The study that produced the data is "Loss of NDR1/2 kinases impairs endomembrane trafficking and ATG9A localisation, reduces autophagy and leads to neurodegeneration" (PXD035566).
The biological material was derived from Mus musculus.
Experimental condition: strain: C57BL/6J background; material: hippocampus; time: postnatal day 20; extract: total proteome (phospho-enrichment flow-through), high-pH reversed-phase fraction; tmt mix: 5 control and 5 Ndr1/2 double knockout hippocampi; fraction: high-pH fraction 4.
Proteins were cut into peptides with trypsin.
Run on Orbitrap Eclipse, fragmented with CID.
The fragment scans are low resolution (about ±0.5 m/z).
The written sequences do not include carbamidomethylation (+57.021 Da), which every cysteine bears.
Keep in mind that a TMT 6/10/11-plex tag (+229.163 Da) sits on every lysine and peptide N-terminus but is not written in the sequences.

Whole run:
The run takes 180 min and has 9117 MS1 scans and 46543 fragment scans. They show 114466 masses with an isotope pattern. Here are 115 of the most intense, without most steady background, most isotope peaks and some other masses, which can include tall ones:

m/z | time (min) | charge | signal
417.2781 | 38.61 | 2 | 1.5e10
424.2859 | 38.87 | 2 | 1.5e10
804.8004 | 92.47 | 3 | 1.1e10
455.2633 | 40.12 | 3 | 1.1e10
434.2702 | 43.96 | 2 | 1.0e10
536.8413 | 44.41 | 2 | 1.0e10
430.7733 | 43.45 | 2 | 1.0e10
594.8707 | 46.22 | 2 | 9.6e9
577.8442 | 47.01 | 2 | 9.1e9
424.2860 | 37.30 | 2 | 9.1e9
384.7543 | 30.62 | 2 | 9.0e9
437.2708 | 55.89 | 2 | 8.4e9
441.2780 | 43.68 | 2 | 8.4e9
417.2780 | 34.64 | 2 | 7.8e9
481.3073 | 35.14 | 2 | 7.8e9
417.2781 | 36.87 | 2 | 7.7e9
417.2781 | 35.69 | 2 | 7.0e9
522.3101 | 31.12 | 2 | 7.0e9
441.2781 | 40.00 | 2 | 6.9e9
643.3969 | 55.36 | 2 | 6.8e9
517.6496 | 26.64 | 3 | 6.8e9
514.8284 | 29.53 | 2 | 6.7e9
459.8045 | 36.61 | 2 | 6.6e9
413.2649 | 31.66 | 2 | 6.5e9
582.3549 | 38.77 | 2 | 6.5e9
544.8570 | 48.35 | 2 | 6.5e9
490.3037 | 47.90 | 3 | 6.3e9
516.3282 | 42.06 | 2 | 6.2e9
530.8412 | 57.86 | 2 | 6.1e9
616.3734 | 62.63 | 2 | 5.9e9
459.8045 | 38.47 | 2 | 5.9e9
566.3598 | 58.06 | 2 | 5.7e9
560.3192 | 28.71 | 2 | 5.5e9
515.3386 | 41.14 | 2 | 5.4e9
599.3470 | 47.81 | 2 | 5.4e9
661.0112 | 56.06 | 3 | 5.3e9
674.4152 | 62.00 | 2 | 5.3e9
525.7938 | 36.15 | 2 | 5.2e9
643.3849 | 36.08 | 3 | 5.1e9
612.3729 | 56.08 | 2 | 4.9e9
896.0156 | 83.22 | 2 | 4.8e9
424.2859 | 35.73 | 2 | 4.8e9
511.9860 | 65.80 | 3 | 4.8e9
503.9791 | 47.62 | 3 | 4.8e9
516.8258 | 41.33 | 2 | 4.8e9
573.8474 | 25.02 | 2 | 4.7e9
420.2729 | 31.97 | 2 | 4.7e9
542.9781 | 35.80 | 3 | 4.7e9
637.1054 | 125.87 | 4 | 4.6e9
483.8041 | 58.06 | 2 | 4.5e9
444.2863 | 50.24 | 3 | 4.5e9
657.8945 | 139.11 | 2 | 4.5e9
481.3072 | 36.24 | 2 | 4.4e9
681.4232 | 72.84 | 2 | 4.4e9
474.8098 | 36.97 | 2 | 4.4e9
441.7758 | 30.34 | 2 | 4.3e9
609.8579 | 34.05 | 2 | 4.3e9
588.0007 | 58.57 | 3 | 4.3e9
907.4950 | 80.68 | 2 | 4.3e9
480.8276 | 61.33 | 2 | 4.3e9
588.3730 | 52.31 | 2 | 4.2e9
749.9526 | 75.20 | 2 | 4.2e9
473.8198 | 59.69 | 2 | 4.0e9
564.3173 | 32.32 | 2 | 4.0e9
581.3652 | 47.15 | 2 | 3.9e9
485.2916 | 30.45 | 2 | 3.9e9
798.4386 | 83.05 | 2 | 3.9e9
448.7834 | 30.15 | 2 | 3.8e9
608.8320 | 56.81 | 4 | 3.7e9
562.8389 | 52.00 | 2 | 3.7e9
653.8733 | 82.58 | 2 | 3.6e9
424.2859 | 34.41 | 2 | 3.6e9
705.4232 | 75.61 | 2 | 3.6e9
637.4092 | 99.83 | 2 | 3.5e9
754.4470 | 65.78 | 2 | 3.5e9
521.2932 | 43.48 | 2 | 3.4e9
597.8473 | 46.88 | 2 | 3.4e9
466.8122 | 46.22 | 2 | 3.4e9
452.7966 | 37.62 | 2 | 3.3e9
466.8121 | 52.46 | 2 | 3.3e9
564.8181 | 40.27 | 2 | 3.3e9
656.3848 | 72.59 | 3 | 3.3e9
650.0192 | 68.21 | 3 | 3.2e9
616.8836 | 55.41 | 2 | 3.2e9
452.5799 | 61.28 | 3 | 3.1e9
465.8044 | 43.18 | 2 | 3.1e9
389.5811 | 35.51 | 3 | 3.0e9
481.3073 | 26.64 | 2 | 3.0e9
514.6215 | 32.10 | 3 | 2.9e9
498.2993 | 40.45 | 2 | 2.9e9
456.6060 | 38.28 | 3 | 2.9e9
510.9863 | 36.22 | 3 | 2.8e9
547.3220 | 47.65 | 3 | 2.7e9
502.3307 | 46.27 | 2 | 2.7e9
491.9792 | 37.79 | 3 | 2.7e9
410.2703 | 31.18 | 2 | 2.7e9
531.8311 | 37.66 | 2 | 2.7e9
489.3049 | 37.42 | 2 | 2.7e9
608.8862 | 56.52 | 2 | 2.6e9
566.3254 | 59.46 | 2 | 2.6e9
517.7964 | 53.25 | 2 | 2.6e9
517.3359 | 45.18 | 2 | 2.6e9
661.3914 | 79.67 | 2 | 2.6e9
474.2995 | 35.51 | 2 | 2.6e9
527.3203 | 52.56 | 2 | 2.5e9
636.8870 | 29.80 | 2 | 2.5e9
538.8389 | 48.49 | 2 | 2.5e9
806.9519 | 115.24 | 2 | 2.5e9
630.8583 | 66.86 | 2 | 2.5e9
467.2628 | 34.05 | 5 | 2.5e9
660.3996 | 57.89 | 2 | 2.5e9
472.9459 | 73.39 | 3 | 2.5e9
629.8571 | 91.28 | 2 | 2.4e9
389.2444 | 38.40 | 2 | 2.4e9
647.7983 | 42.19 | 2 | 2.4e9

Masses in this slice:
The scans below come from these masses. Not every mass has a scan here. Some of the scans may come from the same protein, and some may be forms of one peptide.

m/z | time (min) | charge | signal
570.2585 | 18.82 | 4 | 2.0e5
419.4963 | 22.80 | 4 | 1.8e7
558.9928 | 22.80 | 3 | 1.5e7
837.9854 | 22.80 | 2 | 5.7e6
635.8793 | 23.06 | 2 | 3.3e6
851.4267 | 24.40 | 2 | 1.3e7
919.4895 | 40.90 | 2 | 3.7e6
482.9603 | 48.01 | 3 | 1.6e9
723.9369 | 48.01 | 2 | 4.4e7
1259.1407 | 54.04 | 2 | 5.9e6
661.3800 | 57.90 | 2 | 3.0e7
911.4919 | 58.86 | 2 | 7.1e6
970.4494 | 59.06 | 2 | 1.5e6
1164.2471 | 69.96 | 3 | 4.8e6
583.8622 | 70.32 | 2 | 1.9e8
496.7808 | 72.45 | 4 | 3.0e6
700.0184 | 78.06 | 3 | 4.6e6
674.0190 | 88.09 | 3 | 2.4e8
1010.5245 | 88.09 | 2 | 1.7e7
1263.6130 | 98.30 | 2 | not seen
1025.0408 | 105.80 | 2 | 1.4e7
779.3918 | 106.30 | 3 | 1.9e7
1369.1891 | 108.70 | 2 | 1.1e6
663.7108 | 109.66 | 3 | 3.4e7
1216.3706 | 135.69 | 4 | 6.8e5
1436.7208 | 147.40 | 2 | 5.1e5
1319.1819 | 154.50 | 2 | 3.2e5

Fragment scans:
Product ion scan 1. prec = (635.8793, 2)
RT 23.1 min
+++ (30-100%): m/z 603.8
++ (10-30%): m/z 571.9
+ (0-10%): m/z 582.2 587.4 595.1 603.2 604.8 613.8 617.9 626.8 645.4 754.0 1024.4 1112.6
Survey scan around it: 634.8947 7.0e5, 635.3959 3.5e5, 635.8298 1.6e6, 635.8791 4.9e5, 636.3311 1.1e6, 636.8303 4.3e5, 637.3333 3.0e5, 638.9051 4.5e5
Matched peaks: 626.8 p-H2O++
Peptide: TTAPSHAK
Assignment confidence: 0.60

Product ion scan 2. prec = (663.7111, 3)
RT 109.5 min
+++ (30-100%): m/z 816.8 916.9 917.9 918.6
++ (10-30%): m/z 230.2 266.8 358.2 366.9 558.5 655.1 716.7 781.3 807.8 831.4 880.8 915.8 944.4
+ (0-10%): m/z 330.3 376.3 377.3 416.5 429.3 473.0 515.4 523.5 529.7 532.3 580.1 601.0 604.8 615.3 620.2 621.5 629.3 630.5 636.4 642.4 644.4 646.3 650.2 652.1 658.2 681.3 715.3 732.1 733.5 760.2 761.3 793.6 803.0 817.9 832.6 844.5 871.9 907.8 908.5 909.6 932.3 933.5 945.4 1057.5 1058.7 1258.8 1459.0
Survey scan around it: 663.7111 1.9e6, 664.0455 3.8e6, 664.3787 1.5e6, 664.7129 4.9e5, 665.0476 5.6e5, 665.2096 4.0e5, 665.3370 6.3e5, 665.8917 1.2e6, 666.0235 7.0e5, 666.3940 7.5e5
Matched peaks: 266.8 y2++ | 330.3 a1 | 358.2 b1 | 366.9 y4++ | 376.3 y1 | 377.3 y1 13C | 416.5 b6++ | 429.3 b2 | 473.0 b7++ | 523.5 y7++ | 532.3 y2 | 558.5 b3 | 615.3 y9++ | 629.3 b4 | 630.5 b4 13C | 644.4 y3-NH3 | 716.7 y11++ | 781.3 y12++ | 807.8 b13++ or y13-H2O++ | 816.8 y13++ | 831.4 b6 | 844.5 y5-NH3 | 944.4 b7 | 945.4 b7 13C | 1057.5 b8
Peptide: QAEAMALLAEAERK
Assignment confidence: 0.99

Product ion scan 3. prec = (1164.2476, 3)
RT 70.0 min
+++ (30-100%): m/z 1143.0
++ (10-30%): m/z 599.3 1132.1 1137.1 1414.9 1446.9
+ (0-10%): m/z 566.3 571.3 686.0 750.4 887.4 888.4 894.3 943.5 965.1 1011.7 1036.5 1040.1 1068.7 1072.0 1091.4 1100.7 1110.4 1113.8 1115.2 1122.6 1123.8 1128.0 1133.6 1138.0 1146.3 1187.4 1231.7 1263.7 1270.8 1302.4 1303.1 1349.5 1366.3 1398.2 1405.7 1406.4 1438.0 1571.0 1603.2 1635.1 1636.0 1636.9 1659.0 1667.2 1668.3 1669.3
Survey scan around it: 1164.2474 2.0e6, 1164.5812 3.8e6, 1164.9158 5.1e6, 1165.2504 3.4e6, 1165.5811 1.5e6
Matched peaks: 571.3 a4 | 599.3 b4 | 686.0 y10++ | 750.4 y11++ | 887.4 y6 | 888.4 y6 13C | 1036.5 b9 | 1446.9 y25++
Peptide: GPSQPPTAAQPSGPVNM(+15.99)EETRPEGGYFSK
Assignment confidence: 0.99

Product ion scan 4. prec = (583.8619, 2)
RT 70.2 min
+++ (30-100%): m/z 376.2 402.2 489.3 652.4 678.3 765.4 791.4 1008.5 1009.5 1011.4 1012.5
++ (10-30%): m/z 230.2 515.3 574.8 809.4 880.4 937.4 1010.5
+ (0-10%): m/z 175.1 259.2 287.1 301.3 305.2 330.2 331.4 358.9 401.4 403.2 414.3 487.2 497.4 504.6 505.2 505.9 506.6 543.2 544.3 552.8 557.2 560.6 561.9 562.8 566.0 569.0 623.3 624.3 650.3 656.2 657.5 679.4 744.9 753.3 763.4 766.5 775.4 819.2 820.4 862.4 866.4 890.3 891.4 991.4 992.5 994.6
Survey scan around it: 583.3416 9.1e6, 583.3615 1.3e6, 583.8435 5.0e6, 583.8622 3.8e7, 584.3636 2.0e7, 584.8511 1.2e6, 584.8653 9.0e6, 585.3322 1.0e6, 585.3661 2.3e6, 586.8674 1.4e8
Matched peaks: none
Peptide: no peptide assigned

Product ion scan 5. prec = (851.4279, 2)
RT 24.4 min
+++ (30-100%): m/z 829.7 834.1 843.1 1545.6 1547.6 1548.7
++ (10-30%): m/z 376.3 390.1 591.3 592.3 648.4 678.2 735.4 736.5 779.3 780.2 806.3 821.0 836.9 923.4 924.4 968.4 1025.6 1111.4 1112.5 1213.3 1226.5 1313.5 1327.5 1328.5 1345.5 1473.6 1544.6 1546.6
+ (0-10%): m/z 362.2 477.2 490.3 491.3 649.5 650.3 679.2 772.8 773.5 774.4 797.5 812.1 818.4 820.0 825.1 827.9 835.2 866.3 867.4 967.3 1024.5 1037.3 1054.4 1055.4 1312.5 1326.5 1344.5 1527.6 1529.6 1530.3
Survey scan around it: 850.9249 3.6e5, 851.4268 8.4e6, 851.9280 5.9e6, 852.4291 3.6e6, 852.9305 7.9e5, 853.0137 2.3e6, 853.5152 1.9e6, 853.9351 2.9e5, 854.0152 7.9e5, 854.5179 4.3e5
Matched peaks: 362.2 a1 | 376.3 y1 | 390.1 b1 | 477.2 b2 | 490.3 y2 | 591.3 b3 or y3 | 648.4 y4 | 649.5 y4 13C | 678.2 b4 | 735.4 y5 | 736.5 y5 13C | 779.3 b5 | 818.4 y6-H2O | 866.3 b6 | 923.4 y7 | 967.3 b7 | 1024.5 y8 | 1037.3 b8-NH3 | 1054.4 b8 | 1111.4 b9 | 1312.5 y11 | 1326.5 b11
Peptide: CSNSTSTSGTNK
Assignment confidence: 0.99

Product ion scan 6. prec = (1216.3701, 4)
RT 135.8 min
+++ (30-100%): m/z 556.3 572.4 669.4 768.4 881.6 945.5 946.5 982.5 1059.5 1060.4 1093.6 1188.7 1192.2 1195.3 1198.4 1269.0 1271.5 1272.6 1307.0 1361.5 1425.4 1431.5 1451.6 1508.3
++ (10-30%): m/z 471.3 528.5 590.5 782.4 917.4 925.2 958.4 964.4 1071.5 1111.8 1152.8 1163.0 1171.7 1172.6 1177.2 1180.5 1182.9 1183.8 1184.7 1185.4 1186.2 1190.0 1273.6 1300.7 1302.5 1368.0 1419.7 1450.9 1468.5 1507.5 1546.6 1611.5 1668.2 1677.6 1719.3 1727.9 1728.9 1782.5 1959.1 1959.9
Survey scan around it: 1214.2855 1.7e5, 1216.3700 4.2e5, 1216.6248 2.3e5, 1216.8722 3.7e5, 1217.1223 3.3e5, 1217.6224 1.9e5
Matched peaks: 471.3 b2 | 572.4 b3 | 669.4 b4 | 768.4 y21+++ | 782.4 b5 | 945.5 b6 | 946.5 b6 13C | 958.4 y9 | 1059.5 y10 | 1060.4 y10 13C | 1271.5 y12 | 1272.6 y12 13C | 1361.5 y24++ | 1450.9 b22++ | 1507.5 b23++ | 1546.6 y27++ or b24-H2O++ | 1727.9 b27++ | 1959.1 y34++
Peptide: QLTPLYPQETQLEEQLYQQALRLPNQTHPDTPVGDESQAR with an M+1 precursor
Assignment confidence: 0.70
Alternative assignments: QLTPLYPQETQLEEQLYQQALRLPN(+0.98)QTHPDTPVGDESQAR (confidence 0.05)
The 1 Da shift has two readings: isotope or deamidation.

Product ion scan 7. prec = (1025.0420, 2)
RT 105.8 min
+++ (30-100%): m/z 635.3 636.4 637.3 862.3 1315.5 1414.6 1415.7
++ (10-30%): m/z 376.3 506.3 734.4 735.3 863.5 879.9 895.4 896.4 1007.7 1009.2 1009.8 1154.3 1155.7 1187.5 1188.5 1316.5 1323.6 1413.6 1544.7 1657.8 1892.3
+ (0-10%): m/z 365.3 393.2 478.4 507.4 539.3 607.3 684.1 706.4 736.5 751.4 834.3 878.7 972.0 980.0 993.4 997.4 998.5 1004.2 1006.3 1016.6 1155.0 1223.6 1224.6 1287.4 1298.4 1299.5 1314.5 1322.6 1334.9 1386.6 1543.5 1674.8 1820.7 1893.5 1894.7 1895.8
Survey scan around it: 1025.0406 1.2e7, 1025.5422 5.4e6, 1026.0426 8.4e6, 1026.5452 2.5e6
Matched peaks: 365.3 a1 | 376.3 y1 | 393.2 b1 | 478.4 a2 | 506.3 b2 | 507.4 b2 13C | 539.3 y2 | 607.3 a3 | 635.3 b3 | 636.4 y3 | 637.3 y3 13C | 706.4 a4 | 734.4 b4 | 834.3 a5 | 862.3 b5 | 863.5 b5 13C | 895.4 y5 | 896.4 y5 13C | 1187.5 y7 | 1314.5 b8 | 1315.5 y8 | 1316.5 y8 13C | 1413.6 b9 | 1414.6 y9 | 1415.7 y9 13C
Peptide: YLEVQYECVPYK
Assignment confidence: 0.99

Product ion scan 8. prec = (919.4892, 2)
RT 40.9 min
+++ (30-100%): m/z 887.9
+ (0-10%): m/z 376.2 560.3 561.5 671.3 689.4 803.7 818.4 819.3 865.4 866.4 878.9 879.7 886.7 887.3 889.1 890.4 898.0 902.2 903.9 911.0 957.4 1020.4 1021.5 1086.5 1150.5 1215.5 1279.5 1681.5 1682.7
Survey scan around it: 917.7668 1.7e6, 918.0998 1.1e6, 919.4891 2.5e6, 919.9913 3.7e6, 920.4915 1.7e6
Matched peaks: 376.2 y1 | 560.3 y3 | 689.4 b5 | 818.4 b6 | 1150.5 b9
Peptide: TSGTLEAM(+15.99)NQPSK
Assignment confidence: 0.90

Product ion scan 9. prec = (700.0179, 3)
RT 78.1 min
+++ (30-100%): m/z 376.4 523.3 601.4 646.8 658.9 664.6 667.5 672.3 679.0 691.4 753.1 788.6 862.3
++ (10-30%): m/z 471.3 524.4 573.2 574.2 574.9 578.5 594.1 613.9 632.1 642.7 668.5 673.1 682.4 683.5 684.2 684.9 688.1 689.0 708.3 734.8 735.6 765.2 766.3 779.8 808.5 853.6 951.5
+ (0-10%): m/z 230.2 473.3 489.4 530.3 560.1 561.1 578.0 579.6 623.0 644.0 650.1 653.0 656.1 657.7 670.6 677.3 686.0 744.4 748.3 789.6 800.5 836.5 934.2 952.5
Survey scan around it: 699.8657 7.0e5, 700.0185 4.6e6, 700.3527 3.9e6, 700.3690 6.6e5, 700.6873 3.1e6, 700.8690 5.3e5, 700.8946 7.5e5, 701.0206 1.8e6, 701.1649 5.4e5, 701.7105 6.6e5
Matched peaks: 376.4 y1 | 523.3 y2 | 524.4 y2 13C | 594.1 y3 | 632.1 b9++ | 667.5 b10++ | 679.0 y10++ | 708.3 y4 | 748.3 y5-NH3 | 753.1 b12++ | 765.2 y5 or y12++ | 788.6 b13++ | 836.5 y6 | 862.3 b14++ | 951.5 y7 | 952.5 y7 13C
Peptide: H(+15.99)DAATCFVDAGNAFK
Assignment confidence: 0.70

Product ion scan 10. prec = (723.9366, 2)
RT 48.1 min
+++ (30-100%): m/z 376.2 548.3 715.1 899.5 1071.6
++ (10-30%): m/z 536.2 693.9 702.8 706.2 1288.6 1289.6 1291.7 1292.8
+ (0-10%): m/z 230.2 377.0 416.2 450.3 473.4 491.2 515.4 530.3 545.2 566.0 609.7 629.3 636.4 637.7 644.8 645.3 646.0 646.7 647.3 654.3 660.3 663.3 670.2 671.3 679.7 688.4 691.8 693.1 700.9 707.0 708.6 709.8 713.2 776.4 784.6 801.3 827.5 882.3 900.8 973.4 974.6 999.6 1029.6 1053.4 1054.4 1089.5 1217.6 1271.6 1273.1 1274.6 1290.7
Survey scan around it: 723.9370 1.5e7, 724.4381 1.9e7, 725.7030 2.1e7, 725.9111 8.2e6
Matched peaks: 376.2 y1 | 416.2 b2 | 491.2 y2 | 515.4 b3 | 530.3 y3-H2O | 536.2 b8++ | 548.3 y3 | 645.3 y4-H2O | 663.3 y4 | 671.3 b4 | 715.1 p-H2O++ | 776.4 y5 | 784.6 b5 | 899.5 b6 | 1071.6 b8
Peptide: SVVRLDGDK
Assignment confidence: 0.99

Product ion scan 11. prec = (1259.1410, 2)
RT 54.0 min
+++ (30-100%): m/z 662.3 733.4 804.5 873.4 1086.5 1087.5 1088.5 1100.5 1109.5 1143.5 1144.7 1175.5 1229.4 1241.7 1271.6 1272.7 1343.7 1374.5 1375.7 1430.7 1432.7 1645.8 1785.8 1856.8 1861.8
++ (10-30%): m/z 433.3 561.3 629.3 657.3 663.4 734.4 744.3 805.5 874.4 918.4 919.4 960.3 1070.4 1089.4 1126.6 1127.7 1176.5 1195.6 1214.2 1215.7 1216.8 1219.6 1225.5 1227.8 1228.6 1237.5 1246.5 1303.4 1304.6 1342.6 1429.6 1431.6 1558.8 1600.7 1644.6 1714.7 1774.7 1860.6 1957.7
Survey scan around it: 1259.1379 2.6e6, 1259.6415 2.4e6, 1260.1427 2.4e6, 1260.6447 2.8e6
Matched peaks: 433.3 y2 | 561.3 y3 | 629.3 a4 | 657.3 b4 | 662.3 y4 | 663.4 y4 13C | 733.4 y5 | 734.4 y5 13C | 744.3 b5 | 804.5 y6 | 805.5 y6 13C | 873.4 b6 | 874.4 b6 13C | 918.4 y7 | 919.4 y7 13C | 960.3 b7 | 1070.4 b8-H2O | 1086.5 y9 | 1087.5 y9 13C | 1109.5 y21++ | 1126.6 y10-NH3 | 1143.5 y10 | 1175.5 b9 | 1176.5 b9 13C | 1229.4 b10-NH3 | 1246.5 b10 | 1271.6 y12 | 1303.4 b11 | 1342.6 y13 | 1374.5 b12 | 1429.6 y14 | 1644.6 y16 | 1860.6 y18
Peptide: APCVSESQSAGAGPANAATQGK
Assignment confidence: 0.99

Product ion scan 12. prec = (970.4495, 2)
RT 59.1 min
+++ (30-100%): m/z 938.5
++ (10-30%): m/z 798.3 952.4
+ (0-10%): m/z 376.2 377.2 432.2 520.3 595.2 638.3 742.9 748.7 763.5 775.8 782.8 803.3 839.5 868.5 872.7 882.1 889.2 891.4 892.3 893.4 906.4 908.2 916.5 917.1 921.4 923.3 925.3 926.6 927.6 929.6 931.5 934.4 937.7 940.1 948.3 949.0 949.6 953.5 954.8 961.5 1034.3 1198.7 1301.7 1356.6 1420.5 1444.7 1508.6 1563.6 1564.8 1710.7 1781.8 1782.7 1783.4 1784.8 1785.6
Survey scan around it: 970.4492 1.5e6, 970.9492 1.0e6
Matched peaks: 376.2 y1 | 377.2 y1 13C | 432.2 b2 | 520.3 y3 | 595.2 b3 | 906.4 y7-NH3 | 923.3 y7 | 961.5 p-H2O++ | 1420.5 b10 | 1508.6 y11 | 1564.8 b12
Peptide: SDYM(+15.99)FQCGADGSK
Assignment confidence: 0.99

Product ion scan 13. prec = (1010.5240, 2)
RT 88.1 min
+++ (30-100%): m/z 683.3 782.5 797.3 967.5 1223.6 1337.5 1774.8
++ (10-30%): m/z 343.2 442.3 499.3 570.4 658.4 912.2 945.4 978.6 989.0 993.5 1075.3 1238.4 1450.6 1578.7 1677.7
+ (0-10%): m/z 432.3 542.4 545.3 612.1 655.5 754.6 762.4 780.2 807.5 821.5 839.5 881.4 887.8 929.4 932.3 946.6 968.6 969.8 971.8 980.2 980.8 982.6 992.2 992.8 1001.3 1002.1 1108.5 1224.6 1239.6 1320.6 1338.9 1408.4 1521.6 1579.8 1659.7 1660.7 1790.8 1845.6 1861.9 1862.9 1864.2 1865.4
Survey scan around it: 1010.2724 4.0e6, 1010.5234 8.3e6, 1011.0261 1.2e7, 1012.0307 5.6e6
Matched peaks: 343.2 b1 | 442.3 b2 | 499.3 b3 | 542.4 a4 | 570.4 b4 | 612.1 y5 | 655.5 a5 | 683.3 b5 | 754.6 a6 | 782.5 b6 | 797.3 y7 | 821.5 b13-H2O++ | 839.5 y15++ | 912.2 y8 | 945.4 b7 | 946.6 b7 13C | 1075.3 y9 | 1108.5 b8 | 1223.6 b9 | 1224.6 b9 13C | 1238.4 y10 | 1239.6 y10 13C | 1320.6 y11-NH3 | 1337.5 y11 | 1450.6 y12 | 1521.6 y13 | 1578.7 y14 | 1579.8 y14 13C | 1677.7 y15 | 1774.8 b14
Peptide: LVGAIVYYDGQHNDAR
Assignment confidence: 0.99

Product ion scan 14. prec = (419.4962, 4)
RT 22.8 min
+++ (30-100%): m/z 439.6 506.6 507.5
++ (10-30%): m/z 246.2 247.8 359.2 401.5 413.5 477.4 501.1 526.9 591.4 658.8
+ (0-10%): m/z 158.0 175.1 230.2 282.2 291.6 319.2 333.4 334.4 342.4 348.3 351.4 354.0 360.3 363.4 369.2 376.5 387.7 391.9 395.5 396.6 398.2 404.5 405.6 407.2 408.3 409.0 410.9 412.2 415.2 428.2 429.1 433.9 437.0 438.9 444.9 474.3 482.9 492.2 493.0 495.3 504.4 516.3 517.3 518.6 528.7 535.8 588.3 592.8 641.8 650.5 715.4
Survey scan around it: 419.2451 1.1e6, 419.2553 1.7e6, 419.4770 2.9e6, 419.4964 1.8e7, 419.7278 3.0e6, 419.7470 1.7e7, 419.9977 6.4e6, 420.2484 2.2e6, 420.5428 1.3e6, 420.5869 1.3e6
Matched peaks: 175.1 y1 | 246.2 y2 | 359.2 y3 | 360.3 y3 13C | 401.5 b6+++ | 437.0 b3++ | 439.6 b7+++ | 474.3 y4 | 477.4 b8+++ | 501.1 b4++ or b9+++ | 588.3 y5 | 658.8 b7++
Peptide: KREQSNDIAR
Assignment confidence: 0.99

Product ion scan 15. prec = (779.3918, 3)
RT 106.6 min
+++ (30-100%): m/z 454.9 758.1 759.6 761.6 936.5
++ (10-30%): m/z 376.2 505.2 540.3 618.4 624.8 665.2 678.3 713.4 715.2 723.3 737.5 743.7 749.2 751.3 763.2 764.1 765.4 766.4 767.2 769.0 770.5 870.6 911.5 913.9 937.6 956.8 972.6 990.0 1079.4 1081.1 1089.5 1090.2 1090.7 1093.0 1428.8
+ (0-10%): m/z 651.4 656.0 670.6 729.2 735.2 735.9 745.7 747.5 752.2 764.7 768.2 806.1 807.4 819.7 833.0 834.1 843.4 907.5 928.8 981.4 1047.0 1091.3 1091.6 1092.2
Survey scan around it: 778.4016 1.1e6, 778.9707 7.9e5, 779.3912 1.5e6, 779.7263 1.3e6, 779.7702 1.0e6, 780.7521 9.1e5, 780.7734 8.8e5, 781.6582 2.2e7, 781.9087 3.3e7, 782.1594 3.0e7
Matched peaks: 376.2 y1 | 454.9 y5++ | 540.3 b7++ | 651.4 b3 | 656.0 y9-H2O++ | 665.2 y3 or y9++ | 713.4 y10++ | 715.2 b10++ | 758.1 b11++ | 843.4 y12++ | 911.5 b5 | 981.4 b14++ | 1079.4 b7 | 1428.8 b10
Peptide: YEELFPAFSDSRECK
Assignment confidence: 0.99

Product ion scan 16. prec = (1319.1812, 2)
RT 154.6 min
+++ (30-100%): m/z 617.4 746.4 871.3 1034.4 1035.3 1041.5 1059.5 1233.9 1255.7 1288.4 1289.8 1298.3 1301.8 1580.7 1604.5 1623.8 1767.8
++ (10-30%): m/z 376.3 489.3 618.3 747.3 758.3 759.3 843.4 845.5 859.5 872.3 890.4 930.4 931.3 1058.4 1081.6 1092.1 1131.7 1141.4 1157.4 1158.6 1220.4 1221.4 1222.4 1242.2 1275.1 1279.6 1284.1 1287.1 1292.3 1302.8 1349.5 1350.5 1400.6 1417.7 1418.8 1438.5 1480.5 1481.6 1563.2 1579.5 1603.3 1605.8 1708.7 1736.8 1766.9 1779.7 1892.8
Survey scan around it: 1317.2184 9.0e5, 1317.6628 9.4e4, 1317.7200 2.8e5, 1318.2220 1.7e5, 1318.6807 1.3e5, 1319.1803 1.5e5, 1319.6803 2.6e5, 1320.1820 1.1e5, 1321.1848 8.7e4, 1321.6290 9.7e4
Matched peaks: 376.3 y1 | 489.3 y2 | 617.4 y3 | 618.3 y3 13C | 746.4 y4 | 747.3 y4 13C | 758.3 b6 | 843.4 a7 | 859.5 y5 | 871.3 b7 | 872.3 b7 13C | 930.4 y6 | 931.3 y6 13C | 1034.4 b8 | 1035.3 b8 13C | 1041.5 y7-NH3 | 1058.4 y7 | 1157.4 y8 | 1220.4 b10 | 1288.4 y9 | 1349.5 b11 | 1350.5 b11 13C | 1400.6 y10-NH3 | 1417.7 y10 | 1418.8 y10 13C | 1480.5 b12 | 1481.6 b12 13C | 1579.5 b13 | 1766.9 y13
Peptide: EGGGNNLYGEEMVQALEQLK
Assignment confidence: 0.99

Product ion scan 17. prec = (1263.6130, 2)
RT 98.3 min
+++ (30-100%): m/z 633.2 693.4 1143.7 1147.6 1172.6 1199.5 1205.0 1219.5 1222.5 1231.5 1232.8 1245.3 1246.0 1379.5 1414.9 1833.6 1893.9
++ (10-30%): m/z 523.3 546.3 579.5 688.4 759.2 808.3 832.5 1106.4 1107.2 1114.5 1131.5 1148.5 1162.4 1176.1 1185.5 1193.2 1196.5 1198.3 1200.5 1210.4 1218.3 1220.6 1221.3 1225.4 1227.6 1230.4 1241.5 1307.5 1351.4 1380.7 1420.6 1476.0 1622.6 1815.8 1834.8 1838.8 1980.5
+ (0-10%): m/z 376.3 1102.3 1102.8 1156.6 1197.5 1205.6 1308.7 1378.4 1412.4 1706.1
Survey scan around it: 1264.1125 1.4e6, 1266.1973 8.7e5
Matched peaks: 376.3 y1 | 523.3 y2 | 546.3 b3 | 633.2 b4 | 693.4 y4 | 808.3 y5 | 1106.4 b8 | 1147.6 y8 | 1148.5 y8 13C | 1219.5 b9 | 1220.6 b9 13C | 1307.5 y9 | 1379.5 b10 | 1420.6 y10 | 1815.8 b14-H2O | 1833.6 b14 | 1834.8 b14 13C | 1893.9 y14
Peptide: CGVSPSCELCPNQDGIFK
Assignment confidence: 0.99

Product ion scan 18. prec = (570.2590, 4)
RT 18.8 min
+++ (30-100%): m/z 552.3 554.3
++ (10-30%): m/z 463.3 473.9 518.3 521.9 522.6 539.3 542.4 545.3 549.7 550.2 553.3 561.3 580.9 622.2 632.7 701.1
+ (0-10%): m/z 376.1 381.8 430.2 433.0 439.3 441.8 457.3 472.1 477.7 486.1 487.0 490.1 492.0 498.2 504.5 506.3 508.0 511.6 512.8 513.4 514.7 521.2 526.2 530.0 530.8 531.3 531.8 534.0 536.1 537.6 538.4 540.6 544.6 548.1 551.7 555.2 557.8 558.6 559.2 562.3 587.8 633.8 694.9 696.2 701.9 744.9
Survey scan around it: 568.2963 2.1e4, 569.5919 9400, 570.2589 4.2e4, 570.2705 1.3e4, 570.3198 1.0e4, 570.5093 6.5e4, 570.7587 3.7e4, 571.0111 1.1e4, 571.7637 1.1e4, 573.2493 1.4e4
Matched peaks: 518.3 y8++ | 531.3 y4 | 539.3 b3 | 580.9 y16+++ | 622.2 b11++ | 632.7 y11++ | 744.9 y13++
Peptide: GHDGGHSHGGDM(+15.99)SNRPVCR
Assignment confidence: 0.65

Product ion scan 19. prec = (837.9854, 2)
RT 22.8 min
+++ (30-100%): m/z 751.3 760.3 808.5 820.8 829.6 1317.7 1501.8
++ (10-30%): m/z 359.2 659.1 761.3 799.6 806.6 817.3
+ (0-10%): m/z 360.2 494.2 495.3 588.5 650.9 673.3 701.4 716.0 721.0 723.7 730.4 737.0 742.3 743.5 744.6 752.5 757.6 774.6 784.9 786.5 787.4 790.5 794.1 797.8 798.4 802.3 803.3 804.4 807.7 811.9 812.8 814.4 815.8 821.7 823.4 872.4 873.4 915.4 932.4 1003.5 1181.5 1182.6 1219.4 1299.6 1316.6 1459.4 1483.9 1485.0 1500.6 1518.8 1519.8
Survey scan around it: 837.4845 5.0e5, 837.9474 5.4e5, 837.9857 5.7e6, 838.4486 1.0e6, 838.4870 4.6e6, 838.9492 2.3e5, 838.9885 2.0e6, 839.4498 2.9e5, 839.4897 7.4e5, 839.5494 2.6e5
Matched peaks: 359.2 y3 | 659.1 b7++ | 743.5 b2 | 744.6 b2 13C | 751.3 b9++ | 803.3 y7 | 804.4 y7 13C | 872.4 b3 | 915.4 y8-NH3 | 932.4 y8 | 1316.6 b7 | 1483.9 b9-NH3 | 1485.0 b9-NH3 13C | 1500.6 b9
Peptide: KREQSNDIAR
Assignment confidence: 0.99

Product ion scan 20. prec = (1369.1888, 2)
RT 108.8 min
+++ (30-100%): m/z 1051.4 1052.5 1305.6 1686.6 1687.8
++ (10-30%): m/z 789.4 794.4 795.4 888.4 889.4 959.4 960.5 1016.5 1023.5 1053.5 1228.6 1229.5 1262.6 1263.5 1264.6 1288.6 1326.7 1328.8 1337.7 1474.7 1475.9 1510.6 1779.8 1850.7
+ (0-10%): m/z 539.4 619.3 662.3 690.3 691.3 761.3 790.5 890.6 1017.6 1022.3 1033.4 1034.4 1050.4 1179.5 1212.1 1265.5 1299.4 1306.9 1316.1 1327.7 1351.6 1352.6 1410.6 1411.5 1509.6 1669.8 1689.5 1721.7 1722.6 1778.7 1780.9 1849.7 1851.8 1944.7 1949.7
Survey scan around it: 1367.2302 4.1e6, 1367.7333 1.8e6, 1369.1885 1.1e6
Matched peaks: 539.4 y2 | 619.3 b3 | 662.3 a4 | 690.3 b4 | 691.3 b4 13C | 761.3 a5 | 789.4 b5 | 790.5 b5 13C | 794.4 y5 | 795.4 y5 13C | 888.4 b6 | 889.4 b6 13C | 959.4 b7 | 960.5 b7 13C | 1016.5 b8 | 1017.6 b8 13C | 1033.4 y7-H2O | 1051.4 y7 | 1052.5 y7 13C | 1228.6 b10 | 1263.5 y9 | 1264.6 y9 13C | 1410.6 y10 | 1411.5 y10 13C | 1474.7 b12 | 1509.6 y11 | 1669.8 b14-NH3 | 1686.6 b14 | 1721.7 y13 | 1778.7 y14 | 1849.7 y15
Peptide: TQCAVVAGPDVFPDPCPGTYK
Assignment confidence: 0.99

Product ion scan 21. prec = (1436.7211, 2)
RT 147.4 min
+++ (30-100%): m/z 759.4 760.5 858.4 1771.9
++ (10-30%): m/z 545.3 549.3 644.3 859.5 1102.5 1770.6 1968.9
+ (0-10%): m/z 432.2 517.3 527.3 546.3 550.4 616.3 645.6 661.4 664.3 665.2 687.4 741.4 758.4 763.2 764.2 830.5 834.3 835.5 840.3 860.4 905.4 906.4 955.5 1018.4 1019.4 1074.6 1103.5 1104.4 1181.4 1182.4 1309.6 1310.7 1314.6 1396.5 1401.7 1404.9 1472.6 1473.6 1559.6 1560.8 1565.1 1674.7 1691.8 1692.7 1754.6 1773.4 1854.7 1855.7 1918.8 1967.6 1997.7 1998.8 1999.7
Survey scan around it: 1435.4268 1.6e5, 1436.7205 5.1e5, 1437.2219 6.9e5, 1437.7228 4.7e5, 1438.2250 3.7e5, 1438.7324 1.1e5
Matched peaks: 432.2 b2 | 517.3 a3 | 527.3 b3-H2O | 545.3 b3 | 546.3 b3 13C | 549.3 y4 | 550.4 y4 13C | 616.3 a4 | 644.3 b4 | 664.3 y5 | 665.2 y5 13C | 741.4 b5-H2O | 759.4 b5 | 760.5 b5 13C | 763.2 y6 | 764.2 y6 13C | 830.5 a6 | 834.3 y7 | 835.5 y7 13C | 840.3 b6-H2O | 858.4 b6 | 859.5 b6 13C | 905.4 y8 | 906.4 y8 13C | 955.5 b7 | 1018.4 y9 | 1019.4 y9 13C | 1074.6 a8 | 1102.5 b8 | 1103.5 b8 13C | 1181.4 y10 | 1309.6 y11 | 1310.7 y11 13C | 1559.6 y13 | 1691.8 b13 | 1770.6 y15
Peptide: DSLVDVPFPNSYQYIAAVDYNPR
Assignment confidence: 0.99

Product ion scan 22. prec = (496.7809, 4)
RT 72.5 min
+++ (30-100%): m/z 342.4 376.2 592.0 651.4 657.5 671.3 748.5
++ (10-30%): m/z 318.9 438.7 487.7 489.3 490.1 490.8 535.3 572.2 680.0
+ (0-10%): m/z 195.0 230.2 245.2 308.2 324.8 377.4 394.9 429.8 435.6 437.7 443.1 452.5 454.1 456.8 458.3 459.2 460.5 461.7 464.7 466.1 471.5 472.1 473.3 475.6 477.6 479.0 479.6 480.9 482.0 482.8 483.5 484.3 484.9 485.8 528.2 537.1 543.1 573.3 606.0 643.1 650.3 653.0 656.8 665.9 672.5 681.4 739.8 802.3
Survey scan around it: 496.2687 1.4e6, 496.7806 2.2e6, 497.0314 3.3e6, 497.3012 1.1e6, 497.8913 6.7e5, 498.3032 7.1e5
Matched peaks: 318.9 y6+++ | 342.4 y4++ | 376.2 y1 | 438.7 y9+++ | 458.3 b6++ or b2 | 489.3 y2 | 535.3 y7++ | 537.1 b12+++ | 572.2 b3 | 573.3 b3 13C | 592.0 y8++ | 651.4 b9++ | 657.5 y9++ | 671.3 b4 | 680.0 b10++ | 748.5 b11++ | 802.3 b5
Peptide: LDNVMLDRDGHIK
Assignment confidence: 0.99

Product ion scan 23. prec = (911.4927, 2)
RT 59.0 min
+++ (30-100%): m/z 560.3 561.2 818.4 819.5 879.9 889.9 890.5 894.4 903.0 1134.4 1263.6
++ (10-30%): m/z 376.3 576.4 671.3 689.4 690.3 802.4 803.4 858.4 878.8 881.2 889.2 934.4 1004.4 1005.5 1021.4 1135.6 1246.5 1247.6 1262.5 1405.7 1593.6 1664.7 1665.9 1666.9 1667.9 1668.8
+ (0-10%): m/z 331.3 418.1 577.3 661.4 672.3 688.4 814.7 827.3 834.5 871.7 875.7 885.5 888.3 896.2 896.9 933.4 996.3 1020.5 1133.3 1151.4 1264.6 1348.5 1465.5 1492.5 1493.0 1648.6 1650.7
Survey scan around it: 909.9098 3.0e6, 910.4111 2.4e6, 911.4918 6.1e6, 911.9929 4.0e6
Against scan 8, the neutral mass is about 15.99 Da lighter. Recurring here: that scan's b5, b6, y1 and y3. Moved by the same mass: that scan's b9 to 1134.4.
Matched peaks: 331.3 b1 | 376.3 y1 | 418.1 b2 | 560.3 y3 | 561.2 y3 13C | 576.4 b4 | 577.3 b4 13C | 661.4 a5 | 671.3 b5-H2O or y4-NH3 | 688.4 y4 | 689.4 b5 | 690.3 b5 13C | 802.4 y5 | 818.4 b6 | 889.2 b7 | 933.4 y6 | 1004.4 y7 | 1020.5 b8 | 1133.3 y8 | 1134.4 b9 | 1135.6 b9 13C | 1246.5 y9 | 1247.6 y9 13C | 1262.5 b10
Peptide: TSGTLEAMNQPSK
Assignment confidence: 0.99

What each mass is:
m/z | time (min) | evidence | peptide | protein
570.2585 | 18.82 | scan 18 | GHDGGHSHGGDM(+15.99)SNRPVCR (uncertain) | Ppp1r10, if the peptide is right
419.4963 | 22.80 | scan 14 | KREQSNDIAR | Cbx5
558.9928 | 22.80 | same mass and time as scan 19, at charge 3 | KREQSNDIAR | Cbx5
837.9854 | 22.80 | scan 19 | KREQSNDIAR | Cbx5
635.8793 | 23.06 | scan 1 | TTAPSHAK (uncertain) | Ppp1r10, if the peptide is right
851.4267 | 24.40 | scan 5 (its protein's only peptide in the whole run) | CSNSTSTSGTNK | P2ry12 (rests on one peptide)
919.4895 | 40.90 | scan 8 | TSGTLEAM(+15.99)NQPSK | Asap2
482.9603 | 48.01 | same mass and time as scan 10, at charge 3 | SVVRLDGDK | Fabp7
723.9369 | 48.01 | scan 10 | SVVRLDGDK | Fabp7
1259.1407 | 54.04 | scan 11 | APCVSESQSAGAGPANAATQGK | Pakap
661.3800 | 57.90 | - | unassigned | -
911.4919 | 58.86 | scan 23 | TSGTLEAMNQPSK | Asap2
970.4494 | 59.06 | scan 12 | SDYM(+15.99)FQCGADGSK | Gss
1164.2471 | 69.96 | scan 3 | GPSQPPTAAQPSGPVNM(+15.99)EETRPEGGYFSK | Pakap
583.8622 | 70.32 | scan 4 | unassigned | -
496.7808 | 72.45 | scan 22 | LDNVMLDRDGHIK | Prkcd
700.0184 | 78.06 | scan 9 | H(+15.99)DAATCFVDAGNAFK (uncertain) | Napa, if the peptide is right
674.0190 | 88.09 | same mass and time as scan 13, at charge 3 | LVGAIVYYDGQHNDAR | Gpd2
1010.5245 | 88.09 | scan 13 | LVGAIVYYDGQHNDAR | Gpd2
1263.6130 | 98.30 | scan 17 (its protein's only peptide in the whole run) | CGVSPSCELCPNQDGIFK | Phf14 (rests on one peptide)
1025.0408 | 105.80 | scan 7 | YLEVQYECVPYK | Adgrl3
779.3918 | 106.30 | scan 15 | YEELFPAFSDSRECK | Napa
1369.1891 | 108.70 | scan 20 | TQCAVVAGPDVFPDPCPGTYK | Adgrl3
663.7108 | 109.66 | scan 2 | QAEAMALLAEAERK | Napa
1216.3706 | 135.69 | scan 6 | QLTPLYPQETQLEEQLYQQALRLPNQTHPDTPVGDESQAR with an M+1 precursor (uncertain) | Sars2, if the peptide is right
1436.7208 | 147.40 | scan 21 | DSLVDVPFPNSYQYIAAVDYNPR | Adgrl3
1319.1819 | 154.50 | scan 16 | EGGGNNLYGEEMVQALEQLK | Gss

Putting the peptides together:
- Scans 2 and 15: 2 peptides of Alpha-soluble NSF attachment protein (Napa, Q9DB05). These scans cover residues 7-20 and 228-242 of its 295 residues. Scan 9 may belong here too.
- Scans 3 and 11: 2 peptides of PALM2-AKAP2 fusion protein (Pakap, O54931). These scans cover residues 610-631 and 871-899 of its 1089 residues.
- Scans 7, 20 and 21: 3 peptides of Adhesion G protein-coupled receptor L3 (Adgrl3, Q80TS3). These scans cover residues 163-195 and 418-440 of its 1537 residues.
- Scans 12 and 16: 2 peptides of Glutathione synthetase (Gss, P51855). These scans cover residues 126-138 and 368-387 of its 474 residues.